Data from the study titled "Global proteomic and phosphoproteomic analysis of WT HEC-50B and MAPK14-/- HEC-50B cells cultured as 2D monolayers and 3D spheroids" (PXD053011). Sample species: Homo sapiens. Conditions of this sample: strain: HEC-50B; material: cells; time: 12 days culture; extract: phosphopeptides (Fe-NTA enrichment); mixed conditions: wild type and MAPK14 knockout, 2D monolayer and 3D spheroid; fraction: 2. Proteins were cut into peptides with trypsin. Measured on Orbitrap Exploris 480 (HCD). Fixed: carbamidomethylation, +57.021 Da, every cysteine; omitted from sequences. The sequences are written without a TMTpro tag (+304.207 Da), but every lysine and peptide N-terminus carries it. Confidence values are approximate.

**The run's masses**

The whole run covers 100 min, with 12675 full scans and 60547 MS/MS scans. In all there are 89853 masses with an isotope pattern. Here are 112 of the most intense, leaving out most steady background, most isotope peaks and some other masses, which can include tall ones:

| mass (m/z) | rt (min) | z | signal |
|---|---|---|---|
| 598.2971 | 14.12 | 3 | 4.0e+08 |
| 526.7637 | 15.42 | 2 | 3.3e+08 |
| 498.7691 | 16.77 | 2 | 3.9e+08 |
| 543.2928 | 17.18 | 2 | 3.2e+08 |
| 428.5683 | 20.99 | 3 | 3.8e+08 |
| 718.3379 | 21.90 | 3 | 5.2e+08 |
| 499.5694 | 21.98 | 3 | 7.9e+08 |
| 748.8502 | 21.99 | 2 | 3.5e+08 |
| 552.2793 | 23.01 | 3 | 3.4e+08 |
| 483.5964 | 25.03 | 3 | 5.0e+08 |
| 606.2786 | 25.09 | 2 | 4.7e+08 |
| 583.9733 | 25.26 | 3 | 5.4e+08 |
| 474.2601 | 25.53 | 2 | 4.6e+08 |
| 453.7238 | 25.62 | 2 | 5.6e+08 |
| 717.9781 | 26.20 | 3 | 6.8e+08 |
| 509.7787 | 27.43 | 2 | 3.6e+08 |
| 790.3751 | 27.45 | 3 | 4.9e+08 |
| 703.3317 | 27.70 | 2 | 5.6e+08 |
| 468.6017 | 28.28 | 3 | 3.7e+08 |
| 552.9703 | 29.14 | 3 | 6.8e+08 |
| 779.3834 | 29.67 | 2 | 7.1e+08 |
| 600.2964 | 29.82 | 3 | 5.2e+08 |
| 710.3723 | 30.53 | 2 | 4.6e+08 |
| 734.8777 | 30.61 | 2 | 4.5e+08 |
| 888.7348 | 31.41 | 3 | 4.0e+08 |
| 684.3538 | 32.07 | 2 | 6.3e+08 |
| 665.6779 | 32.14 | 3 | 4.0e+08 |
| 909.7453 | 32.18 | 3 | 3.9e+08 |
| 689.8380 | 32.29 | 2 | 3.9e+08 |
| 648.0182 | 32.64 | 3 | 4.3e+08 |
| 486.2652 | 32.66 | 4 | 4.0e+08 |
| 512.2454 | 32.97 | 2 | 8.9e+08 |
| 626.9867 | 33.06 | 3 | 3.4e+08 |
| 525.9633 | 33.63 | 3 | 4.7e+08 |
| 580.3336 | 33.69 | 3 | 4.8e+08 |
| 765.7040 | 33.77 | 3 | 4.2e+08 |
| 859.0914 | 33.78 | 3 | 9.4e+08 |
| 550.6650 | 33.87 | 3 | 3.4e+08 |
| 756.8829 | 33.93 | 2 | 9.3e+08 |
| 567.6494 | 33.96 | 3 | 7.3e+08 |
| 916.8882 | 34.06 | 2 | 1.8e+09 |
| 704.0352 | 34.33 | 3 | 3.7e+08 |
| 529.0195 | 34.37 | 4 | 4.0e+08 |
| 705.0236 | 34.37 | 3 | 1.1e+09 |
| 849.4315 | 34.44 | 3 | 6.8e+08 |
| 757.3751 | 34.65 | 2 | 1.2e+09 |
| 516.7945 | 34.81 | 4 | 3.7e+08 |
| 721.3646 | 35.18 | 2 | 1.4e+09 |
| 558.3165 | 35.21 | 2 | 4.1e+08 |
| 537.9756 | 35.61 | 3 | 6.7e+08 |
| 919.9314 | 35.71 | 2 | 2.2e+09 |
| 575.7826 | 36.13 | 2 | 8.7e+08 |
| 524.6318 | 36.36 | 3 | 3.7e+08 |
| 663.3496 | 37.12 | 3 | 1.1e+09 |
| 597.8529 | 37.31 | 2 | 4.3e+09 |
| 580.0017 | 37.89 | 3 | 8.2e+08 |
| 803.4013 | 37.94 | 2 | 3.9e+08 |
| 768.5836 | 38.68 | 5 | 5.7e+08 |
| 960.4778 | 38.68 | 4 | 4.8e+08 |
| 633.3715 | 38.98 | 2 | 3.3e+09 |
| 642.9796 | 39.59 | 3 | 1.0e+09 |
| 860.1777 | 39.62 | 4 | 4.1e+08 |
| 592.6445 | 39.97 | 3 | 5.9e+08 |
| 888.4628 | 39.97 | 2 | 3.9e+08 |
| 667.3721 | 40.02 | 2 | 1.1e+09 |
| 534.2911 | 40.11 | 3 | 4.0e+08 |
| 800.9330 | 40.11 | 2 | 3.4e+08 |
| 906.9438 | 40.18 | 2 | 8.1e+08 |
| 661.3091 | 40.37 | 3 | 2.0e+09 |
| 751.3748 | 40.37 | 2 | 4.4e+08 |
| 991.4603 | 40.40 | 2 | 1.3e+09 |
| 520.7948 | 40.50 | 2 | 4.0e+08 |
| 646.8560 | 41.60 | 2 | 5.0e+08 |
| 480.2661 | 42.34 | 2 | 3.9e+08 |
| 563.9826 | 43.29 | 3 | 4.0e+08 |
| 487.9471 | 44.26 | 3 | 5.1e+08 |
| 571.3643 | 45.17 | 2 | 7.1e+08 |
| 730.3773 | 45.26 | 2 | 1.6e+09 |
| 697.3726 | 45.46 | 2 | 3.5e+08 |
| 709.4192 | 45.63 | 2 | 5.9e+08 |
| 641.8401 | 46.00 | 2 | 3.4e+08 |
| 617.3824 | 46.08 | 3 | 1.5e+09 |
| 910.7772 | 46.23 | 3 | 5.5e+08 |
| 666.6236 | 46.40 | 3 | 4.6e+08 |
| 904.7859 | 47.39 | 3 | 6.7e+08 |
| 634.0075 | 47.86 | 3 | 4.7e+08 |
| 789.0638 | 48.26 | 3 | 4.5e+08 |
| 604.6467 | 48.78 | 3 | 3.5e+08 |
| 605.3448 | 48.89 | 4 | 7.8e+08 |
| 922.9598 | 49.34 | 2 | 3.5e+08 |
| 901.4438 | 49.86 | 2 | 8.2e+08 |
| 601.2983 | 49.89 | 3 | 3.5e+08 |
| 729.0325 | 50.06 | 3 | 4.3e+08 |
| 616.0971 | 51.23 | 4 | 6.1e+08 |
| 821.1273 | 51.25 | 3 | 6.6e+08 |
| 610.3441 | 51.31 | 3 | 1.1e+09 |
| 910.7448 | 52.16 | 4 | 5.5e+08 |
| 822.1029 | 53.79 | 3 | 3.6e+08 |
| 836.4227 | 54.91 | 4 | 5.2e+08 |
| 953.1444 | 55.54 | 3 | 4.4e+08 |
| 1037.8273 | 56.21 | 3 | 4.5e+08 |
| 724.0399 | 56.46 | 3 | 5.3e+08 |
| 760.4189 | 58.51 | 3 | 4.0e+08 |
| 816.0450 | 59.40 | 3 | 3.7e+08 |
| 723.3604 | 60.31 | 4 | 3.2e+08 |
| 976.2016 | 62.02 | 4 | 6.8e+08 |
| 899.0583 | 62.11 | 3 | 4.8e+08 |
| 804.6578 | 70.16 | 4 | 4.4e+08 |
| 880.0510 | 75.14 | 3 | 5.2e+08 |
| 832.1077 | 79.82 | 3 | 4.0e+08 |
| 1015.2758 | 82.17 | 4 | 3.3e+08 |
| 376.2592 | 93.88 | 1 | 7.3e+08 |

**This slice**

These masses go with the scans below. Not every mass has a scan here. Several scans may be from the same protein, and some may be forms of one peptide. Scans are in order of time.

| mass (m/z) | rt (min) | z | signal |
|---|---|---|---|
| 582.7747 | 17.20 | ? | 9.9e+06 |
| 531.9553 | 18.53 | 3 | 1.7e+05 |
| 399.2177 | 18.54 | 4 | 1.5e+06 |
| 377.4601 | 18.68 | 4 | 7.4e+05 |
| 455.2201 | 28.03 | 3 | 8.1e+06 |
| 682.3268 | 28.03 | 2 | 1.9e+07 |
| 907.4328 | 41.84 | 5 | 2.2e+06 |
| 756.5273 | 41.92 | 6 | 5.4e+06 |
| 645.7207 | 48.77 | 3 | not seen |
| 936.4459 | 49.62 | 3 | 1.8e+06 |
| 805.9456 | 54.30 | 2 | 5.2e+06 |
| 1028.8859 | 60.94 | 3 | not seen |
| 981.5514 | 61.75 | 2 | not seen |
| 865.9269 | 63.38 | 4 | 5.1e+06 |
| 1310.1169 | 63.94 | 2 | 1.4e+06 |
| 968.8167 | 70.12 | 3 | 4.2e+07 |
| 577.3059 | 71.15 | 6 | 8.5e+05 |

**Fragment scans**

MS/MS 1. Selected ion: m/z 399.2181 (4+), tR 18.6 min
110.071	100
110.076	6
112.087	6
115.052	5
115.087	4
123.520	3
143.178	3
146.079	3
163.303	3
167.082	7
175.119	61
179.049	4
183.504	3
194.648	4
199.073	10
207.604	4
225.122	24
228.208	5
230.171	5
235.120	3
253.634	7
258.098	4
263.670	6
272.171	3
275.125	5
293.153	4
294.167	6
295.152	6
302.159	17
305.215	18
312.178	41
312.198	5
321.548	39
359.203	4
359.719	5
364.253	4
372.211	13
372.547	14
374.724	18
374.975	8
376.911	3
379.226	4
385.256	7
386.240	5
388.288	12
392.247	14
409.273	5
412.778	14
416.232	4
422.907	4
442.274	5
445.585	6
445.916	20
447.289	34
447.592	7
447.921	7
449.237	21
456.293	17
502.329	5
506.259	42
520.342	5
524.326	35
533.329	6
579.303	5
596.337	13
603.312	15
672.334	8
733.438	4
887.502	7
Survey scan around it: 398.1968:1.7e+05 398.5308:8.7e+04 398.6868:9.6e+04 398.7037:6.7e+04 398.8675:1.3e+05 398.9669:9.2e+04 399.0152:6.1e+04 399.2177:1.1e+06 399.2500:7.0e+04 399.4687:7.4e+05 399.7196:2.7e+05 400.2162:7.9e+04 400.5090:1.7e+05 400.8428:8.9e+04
Candidates:
1. SKS[Phospho]PGHHR	0.99
From: Pre-mRNA-splicing factor 38A (PRPF38A, Q8NAV1)
Marked peaks:
- imm(H), 110.071
- imm(R-NH3), 112.087
- y1, 175.119
- y3++, 225.122
- y4++, 253.634
- internal HH, 275.125
- y2-H2O, 294.167
- y2-NH3, 295.152
- y5++, 302.159
- whole tag, 305.215
- y2, 312.178
- a1, 364.253
- parent-H3PO4++++, 374.724
- parent-H3PO4++++ M+1, 374.975
- b1, 392.247
- b2++, 412.778
- b3-H3PO4++, 447.289
- y3, 449.237
- y4, 506.259
- b5-H3PO4++, 524.326
- y5, 603.312
- y6-H3PO4, 672.334

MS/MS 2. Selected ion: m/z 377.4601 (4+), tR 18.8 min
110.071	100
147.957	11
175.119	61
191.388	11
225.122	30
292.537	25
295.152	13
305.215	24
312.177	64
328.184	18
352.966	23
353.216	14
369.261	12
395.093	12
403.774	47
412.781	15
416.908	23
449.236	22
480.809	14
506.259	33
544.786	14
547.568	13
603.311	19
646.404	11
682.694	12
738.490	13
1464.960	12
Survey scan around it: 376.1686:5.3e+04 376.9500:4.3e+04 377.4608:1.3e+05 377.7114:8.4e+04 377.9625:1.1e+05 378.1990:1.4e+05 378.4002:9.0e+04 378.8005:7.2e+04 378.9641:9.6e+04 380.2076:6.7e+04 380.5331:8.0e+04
Compared with scan 1, the neutral mass is about 87.03 Da lighter. The peaks in common include that scan's y1, y2, y3, y3++, y4 and y5. Shifted by that mass, divided by the ion's charge: scan 1's b2++ to 369.261 (b1++ here).
Candidates:
1. KS[Phospho]PGHHR	0.99
From: Pre-mRNA-splicing factor 38A (PRPF38A, Q8NAV1)
Marked peaks:
- imm(H), 110.071
- y1, 175.119
- y3++, 225.122
- y2-NH3, 295.152
- whole tag, 305.215
- y2, 312.177
- parent-H3PO4++++, 352.966
- parent-H3PO4++++ M+1, 353.216
- b1++, 369.261
- b2-H3PO4++, 403.774
- y3, 449.236
- b4-H3PO4++, 480.809
- y4, 506.259
- y5, 603.311

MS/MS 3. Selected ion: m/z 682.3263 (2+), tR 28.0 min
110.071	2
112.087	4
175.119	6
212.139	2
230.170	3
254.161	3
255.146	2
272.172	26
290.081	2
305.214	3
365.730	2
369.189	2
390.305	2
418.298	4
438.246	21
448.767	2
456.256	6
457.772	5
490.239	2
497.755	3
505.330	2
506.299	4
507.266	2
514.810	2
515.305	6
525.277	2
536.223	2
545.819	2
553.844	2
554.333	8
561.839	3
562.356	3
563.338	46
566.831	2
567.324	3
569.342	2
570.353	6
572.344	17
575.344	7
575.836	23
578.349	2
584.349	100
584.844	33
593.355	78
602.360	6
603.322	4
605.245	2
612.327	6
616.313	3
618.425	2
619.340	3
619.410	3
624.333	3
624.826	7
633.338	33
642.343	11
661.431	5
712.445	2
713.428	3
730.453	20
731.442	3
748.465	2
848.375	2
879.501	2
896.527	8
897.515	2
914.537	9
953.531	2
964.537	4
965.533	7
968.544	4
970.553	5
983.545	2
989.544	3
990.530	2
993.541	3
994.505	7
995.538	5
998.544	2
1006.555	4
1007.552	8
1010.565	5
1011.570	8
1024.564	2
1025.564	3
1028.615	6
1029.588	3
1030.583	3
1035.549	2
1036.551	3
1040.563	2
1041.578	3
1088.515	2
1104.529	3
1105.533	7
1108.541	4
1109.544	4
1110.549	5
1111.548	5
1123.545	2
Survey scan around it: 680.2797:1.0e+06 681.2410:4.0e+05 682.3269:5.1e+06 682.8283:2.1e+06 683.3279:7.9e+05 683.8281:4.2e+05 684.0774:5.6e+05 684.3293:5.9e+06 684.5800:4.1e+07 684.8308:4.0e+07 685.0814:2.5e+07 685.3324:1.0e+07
Candidates:
1. LSRS[Phospho]PS[Phospho]PR	0.99
From: Serine/arginine-rich splicing factor 11 (SRSF11, Q05519)
Marked peaks:
- imm(R-NH3), 112.087
- y1, 175.119
- y2-H2O, 254.161
- y2-NH3, 255.146
- y2, 272.172
- whole tag, 305.214
- b4-H3PO4++, 365.730
- a1, 390.305
- b1, 418.298
- y4-H3PO4, 438.246
- b6-H3PO4++, 497.755
- b2, 505.330
- y4, 536.223
- y5-H3PO4, 605.245
- parent-H3PO4++, 633.338
- b3, 661.431
- b4-H3PO4, 730.453
- y7-H3PO4, 848.375
- b6-H3PO4, 994.505

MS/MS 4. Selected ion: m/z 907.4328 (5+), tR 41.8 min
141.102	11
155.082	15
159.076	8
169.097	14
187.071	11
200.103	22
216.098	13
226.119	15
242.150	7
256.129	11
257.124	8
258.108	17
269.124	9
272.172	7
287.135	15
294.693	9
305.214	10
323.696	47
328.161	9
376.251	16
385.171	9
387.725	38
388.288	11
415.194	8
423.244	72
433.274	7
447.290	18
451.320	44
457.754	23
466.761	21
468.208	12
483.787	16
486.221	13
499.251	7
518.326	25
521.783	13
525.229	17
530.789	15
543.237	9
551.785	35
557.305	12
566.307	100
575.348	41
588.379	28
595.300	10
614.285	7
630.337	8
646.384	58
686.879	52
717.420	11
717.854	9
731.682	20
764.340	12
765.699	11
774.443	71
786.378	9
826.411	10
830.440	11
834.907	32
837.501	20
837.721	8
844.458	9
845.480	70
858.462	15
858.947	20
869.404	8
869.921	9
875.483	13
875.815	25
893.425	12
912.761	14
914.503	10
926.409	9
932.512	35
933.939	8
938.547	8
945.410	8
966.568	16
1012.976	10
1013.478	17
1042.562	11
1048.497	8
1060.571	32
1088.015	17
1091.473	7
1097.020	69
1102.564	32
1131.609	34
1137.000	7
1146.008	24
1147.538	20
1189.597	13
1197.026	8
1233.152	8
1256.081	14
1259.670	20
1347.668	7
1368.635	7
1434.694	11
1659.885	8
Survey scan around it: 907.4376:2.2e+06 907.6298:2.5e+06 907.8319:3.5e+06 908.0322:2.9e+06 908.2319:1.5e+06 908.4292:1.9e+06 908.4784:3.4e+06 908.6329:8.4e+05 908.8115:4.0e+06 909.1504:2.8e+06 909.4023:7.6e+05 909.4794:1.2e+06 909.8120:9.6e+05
Candidates:
1. AAAGAQASQAQLGEAAGPASETPAGTES[Phospho]PHSSASPCQEHK	0.98
From: Hepatocyte nuclear factor 3-beta (FOXA2, Q9Y261)
Marked peaks:
- internal PA-CO, 141.102
- internal GP, 155.082
- internal AS, 159.076
- internal PA, 169.097
- internal GE, 187.071
- internal AQ, 200.103
- internal SQ, 216.098
- internal AGP, 226.119
- internal QL, 242.150
- internal PAS, 256.129
- internal GAQ, 257.124
- internal QE, 258.108
- internal QAS-H2O, 269.124
- internal QAS, 287.135
- y2++, 294.693
- whole tag, 305.214
- internal QAQ, 328.161
- b1, 376.251
- internal PASE, 385.171
- internal QASQ, 415.194
- y4++, 423.244
- b2, 447.290
- y1, 451.320
- internal PASET, 486.221
- b3, 518.326
- y6++, 551.785
- b4, 575.348
- y2, 588.379
- y7++, 595.300
- b5, 646.384
- y3, 717.420
- y10++, 717.854
- y18+++, 764.340
- b6, 774.443
- y11++, 786.378
- y12++, 834.907
- b7, 845.480
- b8-H2O, 914.503
- b8, 932.512
- y14-H3PO4++, 933.939
- y16-H3PO4++, 1012.976
- y16-H3PO4++ M+1, 1013.478
- b9-H2O, 1042.562
- y17-H3PO4++, 1048.497
- b9, 1060.571
- y18-H3PO4++, 1097.020
- y6, 1102.564
- b10, 1131.609
- y18-H2O++, 1137.000
- y18++, 1146.008
- y19-H3PO4++, 1147.538
- y7, 1189.597
- b11, 1259.670
- y9, 1347.668
- y10, 1434.694

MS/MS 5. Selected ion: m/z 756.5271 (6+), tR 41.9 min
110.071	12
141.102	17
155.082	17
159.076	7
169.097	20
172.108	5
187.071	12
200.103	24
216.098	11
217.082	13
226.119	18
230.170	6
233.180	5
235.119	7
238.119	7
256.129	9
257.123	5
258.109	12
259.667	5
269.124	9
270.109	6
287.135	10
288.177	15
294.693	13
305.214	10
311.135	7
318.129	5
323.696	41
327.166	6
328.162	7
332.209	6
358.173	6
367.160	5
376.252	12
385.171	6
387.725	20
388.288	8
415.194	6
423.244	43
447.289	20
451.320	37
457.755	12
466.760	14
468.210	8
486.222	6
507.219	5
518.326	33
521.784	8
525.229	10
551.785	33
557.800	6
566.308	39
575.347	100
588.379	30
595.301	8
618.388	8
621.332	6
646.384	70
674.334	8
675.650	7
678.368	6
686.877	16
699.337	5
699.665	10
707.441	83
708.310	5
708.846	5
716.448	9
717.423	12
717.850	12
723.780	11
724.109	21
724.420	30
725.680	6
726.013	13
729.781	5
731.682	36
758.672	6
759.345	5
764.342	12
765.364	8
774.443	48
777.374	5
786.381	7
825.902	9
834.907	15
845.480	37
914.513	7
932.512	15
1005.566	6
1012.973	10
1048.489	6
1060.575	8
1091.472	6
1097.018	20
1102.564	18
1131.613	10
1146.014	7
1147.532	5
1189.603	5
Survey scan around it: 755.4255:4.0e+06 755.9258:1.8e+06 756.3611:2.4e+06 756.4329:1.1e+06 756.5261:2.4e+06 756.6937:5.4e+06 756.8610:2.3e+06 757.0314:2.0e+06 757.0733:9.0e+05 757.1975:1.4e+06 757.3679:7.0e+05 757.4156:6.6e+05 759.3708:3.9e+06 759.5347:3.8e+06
Candidates:
1. AAAGAQASQAQLGEAAGPASETPAGTES[Phospho]PHSSASPCQEHK with an M+1 precursor	0.70
2. AAAGAQASQAQLGEAAGPASETPAGT[Phospho]ESPHSSASPCQEHK with an M+1 precursor	0.10
3. AAAGAQASQAQLGEAAGPASETPAGTESPHS[Phospho]SASPCQEHK with an M+1 precursor	0.10
From: Hepatocyte nuclear factor 3-beta (FOXA2, Q9Y261)
Marked peaks (top candidate):
- imm(H), 110.071
- internal PA-CO, 141.102
- internal GP, 155.082
- internal AS, 159.076
- internal PA, 169.097
- internal AQ-CO, 172.108
- internal GE, 187.071
- internal AQ, 200.103
- internal SQ, 216.098
- internal SE, 217.082
- internal AGP, 226.119
- internal PH, 235.119
- internal PAS-H2O, 238.119
- internal PAS, 256.129
- internal GAQ, 257.123
- internal QE, 258.109
- internal QAS-H2O, 269.124
- internal QAS, 287.135
- y2++, 294.693
- whole tag, 305.214
- internal SET, 318.129
- internal TPAG, 327.166
- internal QAQ, 328.162
- internal AQAS, 358.173
- b1, 376.252
- internal PASE, 385.171
- internal QASQ, 415.194
- y4++, 423.244
- b2, 447.289
- y1, 451.320
- internal PASET, 486.222
- b3, 518.326
- y6++, 551.785
- b4, 575.347
- y2, 588.379
- y7++, 595.301
- a5, 618.388
- b5, 646.384
- y9++, 674.334
- y16+++, 708.310
- y10-H2O++, 708.846
- y3, 717.423
- y10++, 717.850
- y18+++, 764.342
- b6, 774.443
- y11-H2O++, 777.374
- y11++, 786.381
- y12-H2O++, 825.902
- y12++, 834.907
- b7, 845.480
- b8, 932.512
- y16-H3PO4++, 1012.973
- y17-H3PO4++, 1048.489
- b9, 1060.575
- y18-H3PO4++, 1097.018
- y6, 1102.564
- b10, 1131.613
- y18++, 1146.014
- y7, 1189.603

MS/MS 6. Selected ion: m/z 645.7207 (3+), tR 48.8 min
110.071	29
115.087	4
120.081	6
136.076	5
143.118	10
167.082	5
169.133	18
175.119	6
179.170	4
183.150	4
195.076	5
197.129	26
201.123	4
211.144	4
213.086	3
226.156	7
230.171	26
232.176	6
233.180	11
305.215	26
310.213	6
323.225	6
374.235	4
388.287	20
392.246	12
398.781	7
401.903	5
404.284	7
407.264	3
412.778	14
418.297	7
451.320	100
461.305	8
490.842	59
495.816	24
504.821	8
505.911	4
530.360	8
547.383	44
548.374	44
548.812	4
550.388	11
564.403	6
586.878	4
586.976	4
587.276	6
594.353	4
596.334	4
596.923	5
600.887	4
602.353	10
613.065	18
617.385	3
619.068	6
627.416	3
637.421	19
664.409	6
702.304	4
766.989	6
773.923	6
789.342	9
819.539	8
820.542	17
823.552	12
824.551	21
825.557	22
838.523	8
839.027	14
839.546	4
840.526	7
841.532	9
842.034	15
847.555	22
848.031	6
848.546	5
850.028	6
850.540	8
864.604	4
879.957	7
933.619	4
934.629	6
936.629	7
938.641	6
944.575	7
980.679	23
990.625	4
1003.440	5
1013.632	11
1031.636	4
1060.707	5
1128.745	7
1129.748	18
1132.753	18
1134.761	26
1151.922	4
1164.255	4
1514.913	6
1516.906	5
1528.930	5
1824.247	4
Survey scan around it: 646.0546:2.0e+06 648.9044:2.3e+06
Candidates: unassigned

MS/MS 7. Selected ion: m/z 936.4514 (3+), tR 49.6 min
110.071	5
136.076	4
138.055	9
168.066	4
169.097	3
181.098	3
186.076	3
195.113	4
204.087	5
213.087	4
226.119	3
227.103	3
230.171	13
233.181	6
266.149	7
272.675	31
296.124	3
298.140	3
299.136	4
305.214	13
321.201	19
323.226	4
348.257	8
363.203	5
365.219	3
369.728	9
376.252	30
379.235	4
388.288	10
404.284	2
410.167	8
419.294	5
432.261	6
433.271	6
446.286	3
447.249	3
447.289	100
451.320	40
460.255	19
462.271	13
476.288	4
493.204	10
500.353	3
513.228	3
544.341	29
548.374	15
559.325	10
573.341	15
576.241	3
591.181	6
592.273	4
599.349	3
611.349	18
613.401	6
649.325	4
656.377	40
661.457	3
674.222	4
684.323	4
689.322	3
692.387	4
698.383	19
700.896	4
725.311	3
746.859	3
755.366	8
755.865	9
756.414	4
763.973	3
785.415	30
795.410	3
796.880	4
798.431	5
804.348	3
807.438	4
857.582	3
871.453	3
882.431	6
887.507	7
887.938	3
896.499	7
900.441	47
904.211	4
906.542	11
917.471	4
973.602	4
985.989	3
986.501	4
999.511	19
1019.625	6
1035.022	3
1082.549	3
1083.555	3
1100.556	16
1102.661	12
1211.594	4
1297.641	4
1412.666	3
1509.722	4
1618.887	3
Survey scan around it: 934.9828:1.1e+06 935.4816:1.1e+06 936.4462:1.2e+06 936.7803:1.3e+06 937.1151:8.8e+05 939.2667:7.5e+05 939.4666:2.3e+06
Candidates:
1. AAPPPPALT[Phospho]PDS[Phospho]QTVDSSCK	0.90
From: Splicing factor, arginine/serine-rich 19 (SCAF1, Q9H7N4)
Marked peaks:
- internal AP, 169.097
- internal PP, 195.113
- internal PD, 213.087
- internal APP, 266.149
- whole tag, 305.214
- a1, 348.257
- internal APPP, 363.203
- b1, 376.252
- internal PPAL, 379.235
- a2, 419.294
- b2, 447.289
- y1, 451.320
- internal PPPPA, 460.255
- internal PPPAL, 476.288
- b3, 544.341
- internal PPPPAL, 573.341
- y2, 611.349
- y9-H3PO4++, 649.325
- y3, 698.383
- y11-H3PO4++, 755.366
- y11-H3PO4++ M+1, 755.865
- y4, 785.415
- y11++, 804.348
- y5-H2O, 882.431
- y5, 900.441
- b7, 906.542
- y6, 999.511
- b8, 1019.625
- y7-H2O, 1082.549
- y7-H2O M+1, 1083.555
- y7, 1100.556
- b9-H3PO4, 1102.661
- y8-NH3, 1211.594
- y9-H3PO4, 1297.641
- y10-H3PO4, 1412.666
- y11-H3PO4, 1509.722

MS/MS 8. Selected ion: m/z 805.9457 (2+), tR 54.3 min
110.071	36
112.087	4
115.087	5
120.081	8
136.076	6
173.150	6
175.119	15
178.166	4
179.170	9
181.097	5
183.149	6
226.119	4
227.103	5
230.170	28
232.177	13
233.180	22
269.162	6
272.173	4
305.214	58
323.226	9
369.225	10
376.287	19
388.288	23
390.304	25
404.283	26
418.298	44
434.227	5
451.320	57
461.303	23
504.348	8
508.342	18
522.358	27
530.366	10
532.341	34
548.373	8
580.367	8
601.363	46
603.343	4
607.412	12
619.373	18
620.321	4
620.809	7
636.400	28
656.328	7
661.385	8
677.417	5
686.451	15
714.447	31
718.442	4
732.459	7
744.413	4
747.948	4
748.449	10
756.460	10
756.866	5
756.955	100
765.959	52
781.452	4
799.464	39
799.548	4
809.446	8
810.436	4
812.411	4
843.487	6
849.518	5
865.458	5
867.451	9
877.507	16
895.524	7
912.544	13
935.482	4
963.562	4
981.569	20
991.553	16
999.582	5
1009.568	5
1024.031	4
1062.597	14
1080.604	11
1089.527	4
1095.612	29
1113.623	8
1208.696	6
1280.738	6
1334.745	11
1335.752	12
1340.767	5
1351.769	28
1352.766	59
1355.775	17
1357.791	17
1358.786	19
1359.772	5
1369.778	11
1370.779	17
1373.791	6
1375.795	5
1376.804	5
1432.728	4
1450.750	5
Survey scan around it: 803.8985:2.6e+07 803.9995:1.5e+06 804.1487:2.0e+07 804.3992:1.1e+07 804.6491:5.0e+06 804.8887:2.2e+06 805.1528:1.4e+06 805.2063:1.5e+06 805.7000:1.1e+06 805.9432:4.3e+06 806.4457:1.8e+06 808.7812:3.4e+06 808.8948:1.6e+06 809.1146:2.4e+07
Candidates:
1. INS[Phospho]IYNAK	0.99
From: DENN domain-containing protein 2B (DENND2B, P78524)
Marked peaks:
- imm(Y), 136.076
- whole tag, 305.214
- a1, 390.304
- b1, 418.298
- y1, 451.320
- a2, 504.348
- y2, 522.358
- b2, 532.341
- b3-H3PO4, 601.363
- y3-NH3, 619.373
- y3, 636.400
- b4-H3PO4, 714.447
- parent-H3PO4++, 756.955
- y4-H2O, 781.452
- y4, 799.464
- b5-H3PO4, 877.507
- y5-NH3, 895.524
- y5, 912.544
- y6-H3PO4, 981.569
- b6-H3PO4, 991.553
- b7-H3PO4, 1062.597
- b6, 1089.527
- y7-H3PO4, 1095.612

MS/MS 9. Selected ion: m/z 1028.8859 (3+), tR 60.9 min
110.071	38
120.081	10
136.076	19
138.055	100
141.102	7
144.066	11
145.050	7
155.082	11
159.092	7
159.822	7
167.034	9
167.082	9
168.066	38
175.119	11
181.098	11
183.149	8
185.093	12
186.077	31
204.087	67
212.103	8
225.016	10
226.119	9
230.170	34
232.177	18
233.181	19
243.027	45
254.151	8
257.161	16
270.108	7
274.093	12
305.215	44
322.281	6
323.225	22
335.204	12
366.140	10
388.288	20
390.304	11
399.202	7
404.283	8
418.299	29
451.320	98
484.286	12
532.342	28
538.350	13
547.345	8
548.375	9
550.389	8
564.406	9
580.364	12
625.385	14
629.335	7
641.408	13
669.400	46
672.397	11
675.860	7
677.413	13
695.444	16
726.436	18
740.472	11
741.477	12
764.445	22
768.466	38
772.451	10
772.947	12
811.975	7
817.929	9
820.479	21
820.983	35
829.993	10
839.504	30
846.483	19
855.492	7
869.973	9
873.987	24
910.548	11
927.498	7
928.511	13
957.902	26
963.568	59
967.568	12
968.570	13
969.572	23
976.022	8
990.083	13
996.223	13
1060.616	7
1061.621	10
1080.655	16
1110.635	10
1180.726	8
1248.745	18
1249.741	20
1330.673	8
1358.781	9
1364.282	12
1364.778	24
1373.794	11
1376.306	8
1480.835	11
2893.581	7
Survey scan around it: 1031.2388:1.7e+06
Candidates:
1. LNHVAAGLVS[Phospho]PS[Phospho]LKSDTSSK with an M+1 precursor	0.60
2. LNHVAAGLVS[Phospho]PSLKS[Phospho]DTSSK with an M+1 precursor	0.35
From: Serine/arginine-rich splicing factor 11 (SRSF11, Q05519)
Marked peaks (top candidate):
- imm(H), 110.071
- whole tag, 305.215
- b3++, 335.204
- a1, 390.304
- b1, 418.299
- y1, 451.320
- b7++, 484.286
- b2, 532.342
- y2, 538.350
- y3, 625.385
- a3, 641.408
- b3, 669.400
- y4, 726.436
- a4, 740.472
- a4 M+1, 741.477
- b4, 768.466
- y10-H3PO4++, 820.479
- y10-H3PO4++ M+1, 820.983
- b5, 839.504
- b6, 910.548
- b7, 967.568
- b7 M+1, 968.570
- b8, 1080.655
- b10-H3PO4, 1248.745
- b10-H3PO4 M+1, 1249.741

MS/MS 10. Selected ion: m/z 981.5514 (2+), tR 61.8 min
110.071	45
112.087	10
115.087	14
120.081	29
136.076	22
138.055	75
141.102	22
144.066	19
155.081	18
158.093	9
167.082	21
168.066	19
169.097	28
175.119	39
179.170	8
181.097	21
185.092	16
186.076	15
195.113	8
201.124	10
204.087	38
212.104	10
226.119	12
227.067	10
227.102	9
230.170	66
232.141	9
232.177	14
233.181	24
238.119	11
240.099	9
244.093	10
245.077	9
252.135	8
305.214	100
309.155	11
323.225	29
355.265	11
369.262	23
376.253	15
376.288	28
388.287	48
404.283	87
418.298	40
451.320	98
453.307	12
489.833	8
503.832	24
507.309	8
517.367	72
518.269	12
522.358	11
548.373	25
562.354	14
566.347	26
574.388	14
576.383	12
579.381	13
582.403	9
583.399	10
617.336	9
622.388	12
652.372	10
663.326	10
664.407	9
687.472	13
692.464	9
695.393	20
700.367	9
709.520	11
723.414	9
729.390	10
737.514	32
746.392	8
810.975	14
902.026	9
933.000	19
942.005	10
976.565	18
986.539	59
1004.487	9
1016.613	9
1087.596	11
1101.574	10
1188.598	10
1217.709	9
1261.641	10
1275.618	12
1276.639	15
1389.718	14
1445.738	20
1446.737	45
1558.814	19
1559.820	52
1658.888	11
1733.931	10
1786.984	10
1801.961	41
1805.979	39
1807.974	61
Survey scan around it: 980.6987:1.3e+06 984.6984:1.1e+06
Candidates:
1. VIGLSSDLQQVGGASAR	0.99
From: Eukaryotic translation initiation factor 3 subunit F (EIF3F, O00303)
Marked peaks:
- imm(R-NH3), 112.087
- y1-NH3, 158.093
- y1, 175.119
- whole tag, 305.214
- a1, 376.288
- b1, 404.283
- b2, 517.367
- y6, 518.269
- b3, 574.388
- y7, 617.336
- b4, 687.472
- b7, 976.565
- y10, 986.539
- y11, 1101.574
- y12, 1188.598
- b9, 1217.709
- y13, 1275.618
- y15, 1445.738
- y16, 1558.814

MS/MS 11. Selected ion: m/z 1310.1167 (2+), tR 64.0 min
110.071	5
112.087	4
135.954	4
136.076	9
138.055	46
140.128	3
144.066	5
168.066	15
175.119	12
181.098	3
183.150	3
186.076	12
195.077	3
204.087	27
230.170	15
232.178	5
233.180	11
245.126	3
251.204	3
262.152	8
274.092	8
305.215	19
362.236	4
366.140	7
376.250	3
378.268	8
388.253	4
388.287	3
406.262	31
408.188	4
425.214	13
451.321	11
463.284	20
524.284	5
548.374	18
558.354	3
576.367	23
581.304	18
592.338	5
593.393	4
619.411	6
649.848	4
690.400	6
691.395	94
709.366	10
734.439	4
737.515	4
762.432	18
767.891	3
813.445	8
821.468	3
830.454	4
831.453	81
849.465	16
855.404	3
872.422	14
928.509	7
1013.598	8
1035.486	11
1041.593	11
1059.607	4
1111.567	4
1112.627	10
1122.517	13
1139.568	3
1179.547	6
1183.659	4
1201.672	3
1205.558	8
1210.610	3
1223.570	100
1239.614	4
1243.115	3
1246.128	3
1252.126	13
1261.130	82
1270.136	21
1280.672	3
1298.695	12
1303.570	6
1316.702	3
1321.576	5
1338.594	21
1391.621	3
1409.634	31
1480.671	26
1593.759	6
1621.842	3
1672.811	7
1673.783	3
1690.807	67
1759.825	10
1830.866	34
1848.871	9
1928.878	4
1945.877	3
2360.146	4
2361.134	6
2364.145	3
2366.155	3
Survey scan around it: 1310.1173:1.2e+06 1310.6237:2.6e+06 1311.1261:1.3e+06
Candidates:
1. TGLDAS[Phospho]PLAADTSYYQGVYSR	0.99
From: Hepatocyte nuclear factor 3-beta (FOXA2, Q9Y261)
Marked peaks:
- imm(R-NH3), 112.087
- imm(Y), 136.076
- y1, 175.119
- y2-NH3, 245.126
- y2, 262.152
- whole tag, 305.215
- a1, 378.268
- b1, 406.262
- y3-NH3, 408.188
- y3, 425.214
- b2, 463.284
- y4, 524.284
- a3, 548.374
- b3-H2O, 558.354
- b3, 576.367
- y5, 581.304
- b4, 691.395
- y6, 709.366
- a5, 734.439
- b5, 762.432
- b6-H3PO4, 831.453
- y7-NH3, 855.404
- y7, 872.422
- b7-H3PO4, 928.509
- y8, 1035.486
- b8-H3PO4, 1041.593
- a8, 1111.567
- b9-H3PO4, 1112.627
- y9, 1122.517
- b8, 1139.568
- b10-H3PO4, 1183.659
- y10-H2O, 1205.558
- b9, 1210.610
- y10, 1223.570
- parent-H3PO4++, 1261.130
- b11-H3PO4, 1298.695
- y11-NH3, 1321.576
- y11, 1338.594
- y12-H2O, 1391.621
- y12, 1409.634
- y13, 1480.671
- y14, 1593.759
- y15-H2O, 1672.811
- y15-NH3, 1673.783
- y15, 1690.807
- y16-H3PO4, 1759.825
- y17-H3PO4, 1830.866
- y18-H3PO4, 1945.877

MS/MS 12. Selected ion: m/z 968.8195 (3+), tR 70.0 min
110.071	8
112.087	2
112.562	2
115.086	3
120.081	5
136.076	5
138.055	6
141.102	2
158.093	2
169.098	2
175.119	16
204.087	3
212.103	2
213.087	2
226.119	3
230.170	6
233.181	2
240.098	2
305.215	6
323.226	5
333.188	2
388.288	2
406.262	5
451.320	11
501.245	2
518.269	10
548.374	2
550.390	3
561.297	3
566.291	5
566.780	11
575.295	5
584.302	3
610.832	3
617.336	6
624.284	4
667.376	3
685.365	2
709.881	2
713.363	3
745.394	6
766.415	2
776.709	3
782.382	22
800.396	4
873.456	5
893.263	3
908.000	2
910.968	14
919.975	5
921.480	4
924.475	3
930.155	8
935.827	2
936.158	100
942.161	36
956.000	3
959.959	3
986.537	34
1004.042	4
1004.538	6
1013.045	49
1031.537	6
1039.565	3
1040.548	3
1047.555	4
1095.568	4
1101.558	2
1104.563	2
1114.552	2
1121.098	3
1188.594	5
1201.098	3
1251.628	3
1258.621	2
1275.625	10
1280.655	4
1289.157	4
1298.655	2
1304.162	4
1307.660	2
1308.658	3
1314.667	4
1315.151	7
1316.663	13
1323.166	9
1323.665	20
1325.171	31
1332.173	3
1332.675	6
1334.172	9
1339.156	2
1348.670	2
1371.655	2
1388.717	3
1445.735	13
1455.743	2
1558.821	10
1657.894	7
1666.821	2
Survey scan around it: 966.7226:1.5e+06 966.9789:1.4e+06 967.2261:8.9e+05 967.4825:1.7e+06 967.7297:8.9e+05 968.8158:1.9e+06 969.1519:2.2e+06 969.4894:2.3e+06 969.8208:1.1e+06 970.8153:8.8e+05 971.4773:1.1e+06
Relative to scan 10, this peptide measures about 942.35 Da heavier. The peaks in common include that scan's y6, y7, y10, y11, y12, y13, y15 and y16.
Candidates:
1. TCFS[Phospho]PNRVIGLSSDLQQVGGASAR	0.99
From: Eukaryotic translation initiation factor 3 subunit F (EIF3F, O00303)
Marked peaks:
- imm(R-NH3), 112.087
- imm(F), 120.081
- y1-NH3, 158.093
- y1, 175.119
- internal PN, 212.103
- whole tag, 305.215
- y3, 333.188
- b1, 406.262
- y6-NH3, 501.245
- y6, 518.269
- b2, 566.291
- b7-H3PO4++, 575.295
- y7, 617.336
- b7++, 624.284
- a3, 685.365
- b10-H3PO4++, 709.881
- b3, 713.363
- y8, 745.394
- b11-H3PO4++, 766.415
- b4-H3PO4, 782.382
- y9, 873.456
- b14-H3PO4++, 910.968
- parent-H3PO4+++, 936.158
- y19-NH3++, 956.000
- b14++, 959.959
- y10, 986.537
- y20-H2O++, 1004.042
- y20-NH3++, 1004.538
- y20++, 1013.045
- b16-H3PO4++, 1031.537
- y21-H3PO4++, 1047.555
- b17-H3PO4++, 1095.568
- y11, 1101.558
- y22-H3PO4++, 1121.098
- y12, 1188.594
- y23-H3PO4++, 1201.098
- y13, 1275.625
- b23-H3PO4++, 1316.663
- y14, 1388.717
- y15, 1445.735
- y16, 1558.821
- y17, 1657.894

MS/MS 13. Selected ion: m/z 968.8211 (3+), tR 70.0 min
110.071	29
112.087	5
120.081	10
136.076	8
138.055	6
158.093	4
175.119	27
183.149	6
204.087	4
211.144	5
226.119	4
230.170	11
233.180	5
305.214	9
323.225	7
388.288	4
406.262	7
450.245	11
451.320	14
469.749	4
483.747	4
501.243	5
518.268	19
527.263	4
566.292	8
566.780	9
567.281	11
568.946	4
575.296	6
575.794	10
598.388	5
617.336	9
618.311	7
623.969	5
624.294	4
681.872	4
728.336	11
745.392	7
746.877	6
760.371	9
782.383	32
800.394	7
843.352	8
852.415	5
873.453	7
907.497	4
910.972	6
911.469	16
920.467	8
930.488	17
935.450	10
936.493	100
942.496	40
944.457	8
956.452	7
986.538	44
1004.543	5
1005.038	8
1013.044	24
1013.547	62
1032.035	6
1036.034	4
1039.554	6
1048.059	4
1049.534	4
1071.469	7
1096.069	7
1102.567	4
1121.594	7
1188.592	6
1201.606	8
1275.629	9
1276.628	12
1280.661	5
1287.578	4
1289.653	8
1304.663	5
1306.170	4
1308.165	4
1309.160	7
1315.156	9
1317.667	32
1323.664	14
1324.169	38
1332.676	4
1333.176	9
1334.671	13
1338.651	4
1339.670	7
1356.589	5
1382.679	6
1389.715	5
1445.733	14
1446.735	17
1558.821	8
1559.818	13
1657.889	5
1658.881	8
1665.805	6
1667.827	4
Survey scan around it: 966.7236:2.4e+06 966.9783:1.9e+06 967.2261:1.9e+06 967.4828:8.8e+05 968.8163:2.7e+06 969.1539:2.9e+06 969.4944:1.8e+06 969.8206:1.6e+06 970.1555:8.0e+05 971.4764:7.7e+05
The same precursor as scan 12 and at about the same time. The peaks in common include that scan's y9, y10, y12, y13, y15, y16, y17 and y20++.
Candidates:
1. TCFS[Phospho]PNRVIGLSSDLQQVGGASAR	0.99
From: Eukaryotic translation initiation factor 3 subunit F (EIF3F, O00303)
Marked peaks:
- imm(R-NH3), 112.087
- imm(F), 120.081
- y1-NH3, 158.093
- y1, 175.119
- whole tag, 305.214
- b1, 406.262
- y6-NH3, 501.243
- y6, 518.268
- b2, 566.292
- b7-H3PO4++, 575.296
- y7, 617.336
- y8, 745.392
- b4-H3PO4, 782.383
- y9, 873.453
- y18++, 907.497
- b14-H3PO4++, 910.972
- y10, 986.538
- y20++, 1013.044
- y12, 1188.592
- y13, 1275.629
- y13 M+1, 1276.628
- y15, 1445.733
- y15 M+1, 1446.735
- y16, 1558.821
- y16 M+1, 1559.818
- y17, 1657.889
- y17 M+1, 1658.881

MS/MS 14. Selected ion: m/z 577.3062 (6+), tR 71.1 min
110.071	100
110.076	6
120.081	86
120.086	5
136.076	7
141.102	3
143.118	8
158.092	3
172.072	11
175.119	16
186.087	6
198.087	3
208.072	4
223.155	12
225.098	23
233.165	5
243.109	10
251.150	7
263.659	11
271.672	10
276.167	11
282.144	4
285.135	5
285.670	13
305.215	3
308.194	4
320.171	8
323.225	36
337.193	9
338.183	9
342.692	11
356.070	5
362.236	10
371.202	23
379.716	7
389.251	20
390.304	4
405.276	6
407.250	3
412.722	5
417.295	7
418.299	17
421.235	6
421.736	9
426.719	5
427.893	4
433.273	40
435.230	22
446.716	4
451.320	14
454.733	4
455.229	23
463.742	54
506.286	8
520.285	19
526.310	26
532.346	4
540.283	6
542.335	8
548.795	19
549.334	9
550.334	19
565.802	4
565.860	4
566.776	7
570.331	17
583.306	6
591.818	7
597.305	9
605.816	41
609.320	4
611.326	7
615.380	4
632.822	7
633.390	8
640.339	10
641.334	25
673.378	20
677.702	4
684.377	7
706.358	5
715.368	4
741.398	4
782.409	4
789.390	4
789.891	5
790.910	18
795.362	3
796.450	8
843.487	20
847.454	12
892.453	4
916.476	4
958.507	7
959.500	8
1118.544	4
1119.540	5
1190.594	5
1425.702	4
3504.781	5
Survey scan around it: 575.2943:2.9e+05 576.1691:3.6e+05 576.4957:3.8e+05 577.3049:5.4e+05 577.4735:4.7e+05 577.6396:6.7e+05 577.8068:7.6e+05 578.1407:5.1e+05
Candidates: not identified

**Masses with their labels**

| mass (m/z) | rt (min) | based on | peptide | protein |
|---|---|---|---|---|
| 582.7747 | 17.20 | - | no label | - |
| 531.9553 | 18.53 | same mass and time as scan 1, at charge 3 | SKS[Phospho]PGHHR | PRPF38A |
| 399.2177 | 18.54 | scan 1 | SKS[Phospho]PGHHR | PRPF38A |
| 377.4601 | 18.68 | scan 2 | KS[Phospho]PGHHR | PRPF38A |
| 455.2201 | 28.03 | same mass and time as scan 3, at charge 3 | LSRS[Phospho]PS[Phospho]PR | SRSF11 |
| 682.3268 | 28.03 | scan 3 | LSRS[Phospho]PS[Phospho]PR | SRSF11 |
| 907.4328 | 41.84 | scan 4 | AAAGAQASQAQLGEAAGPASETPAGTES[Phospho]PHSSASPCQEHK | FOXA2 |
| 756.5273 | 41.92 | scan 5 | AAAGAQASQAQLGEAAGPASETPAGTES[Phospho]PHSSASPCQEHK with an M+1 precursor (site uncertain) | FOXA2 |
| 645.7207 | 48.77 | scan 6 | no label | - |
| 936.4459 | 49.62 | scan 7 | AAPPPPALT[Phospho]PDS[Phospho]QTVDSSCK | SCAF1 |
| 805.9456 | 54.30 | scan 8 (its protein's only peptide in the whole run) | INS[Phospho]IYNAK | DENND2B (rests on one peptide) |
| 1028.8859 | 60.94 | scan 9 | LNHVAAGLVS[Phospho]PS[Phospho]LKSDTSSK with an M+1 precursor (site uncertain) | SRSF11 |
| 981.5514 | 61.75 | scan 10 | VIGLSSDLQQVGGASAR | EIF3F |
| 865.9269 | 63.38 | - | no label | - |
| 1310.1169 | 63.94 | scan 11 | TGLDAS[Phospho]PLAADTSYYQGVYSR | FOXA2 |
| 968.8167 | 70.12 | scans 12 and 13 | TCFS[Phospho]PNRVIGLSSDLQQVGGASAR | EIF3F |
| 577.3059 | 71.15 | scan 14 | no label | - |

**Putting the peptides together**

- Scans 1 and 2: 2 peptides of Pre-mRNA-splicing factor 38A (PRPF38A, Q8NAV1). These scans cover residues 279-286 of its 312 residues.
- Scans 3 and 9: 2 peptides of Serine/arginine-rich splicing factor 11 (SRSF11, Q05519). These scans cover residues 198-217 and 365-372 of its 484 residues.
- Scans 4, 5 and 11: 2 peptides of Hepatocyte nuclear factor 3-beta (FOXA2, Q9Y261). These scans cover residues 276-315 and 431-451 of its 457 residues.
- Scans 10, 12 and 13: 2 peptides of Eukaryotic translation initiation factor 3 subunit F (EIF3F, O00303). These scans cover residues 255-278 of its 357 residues.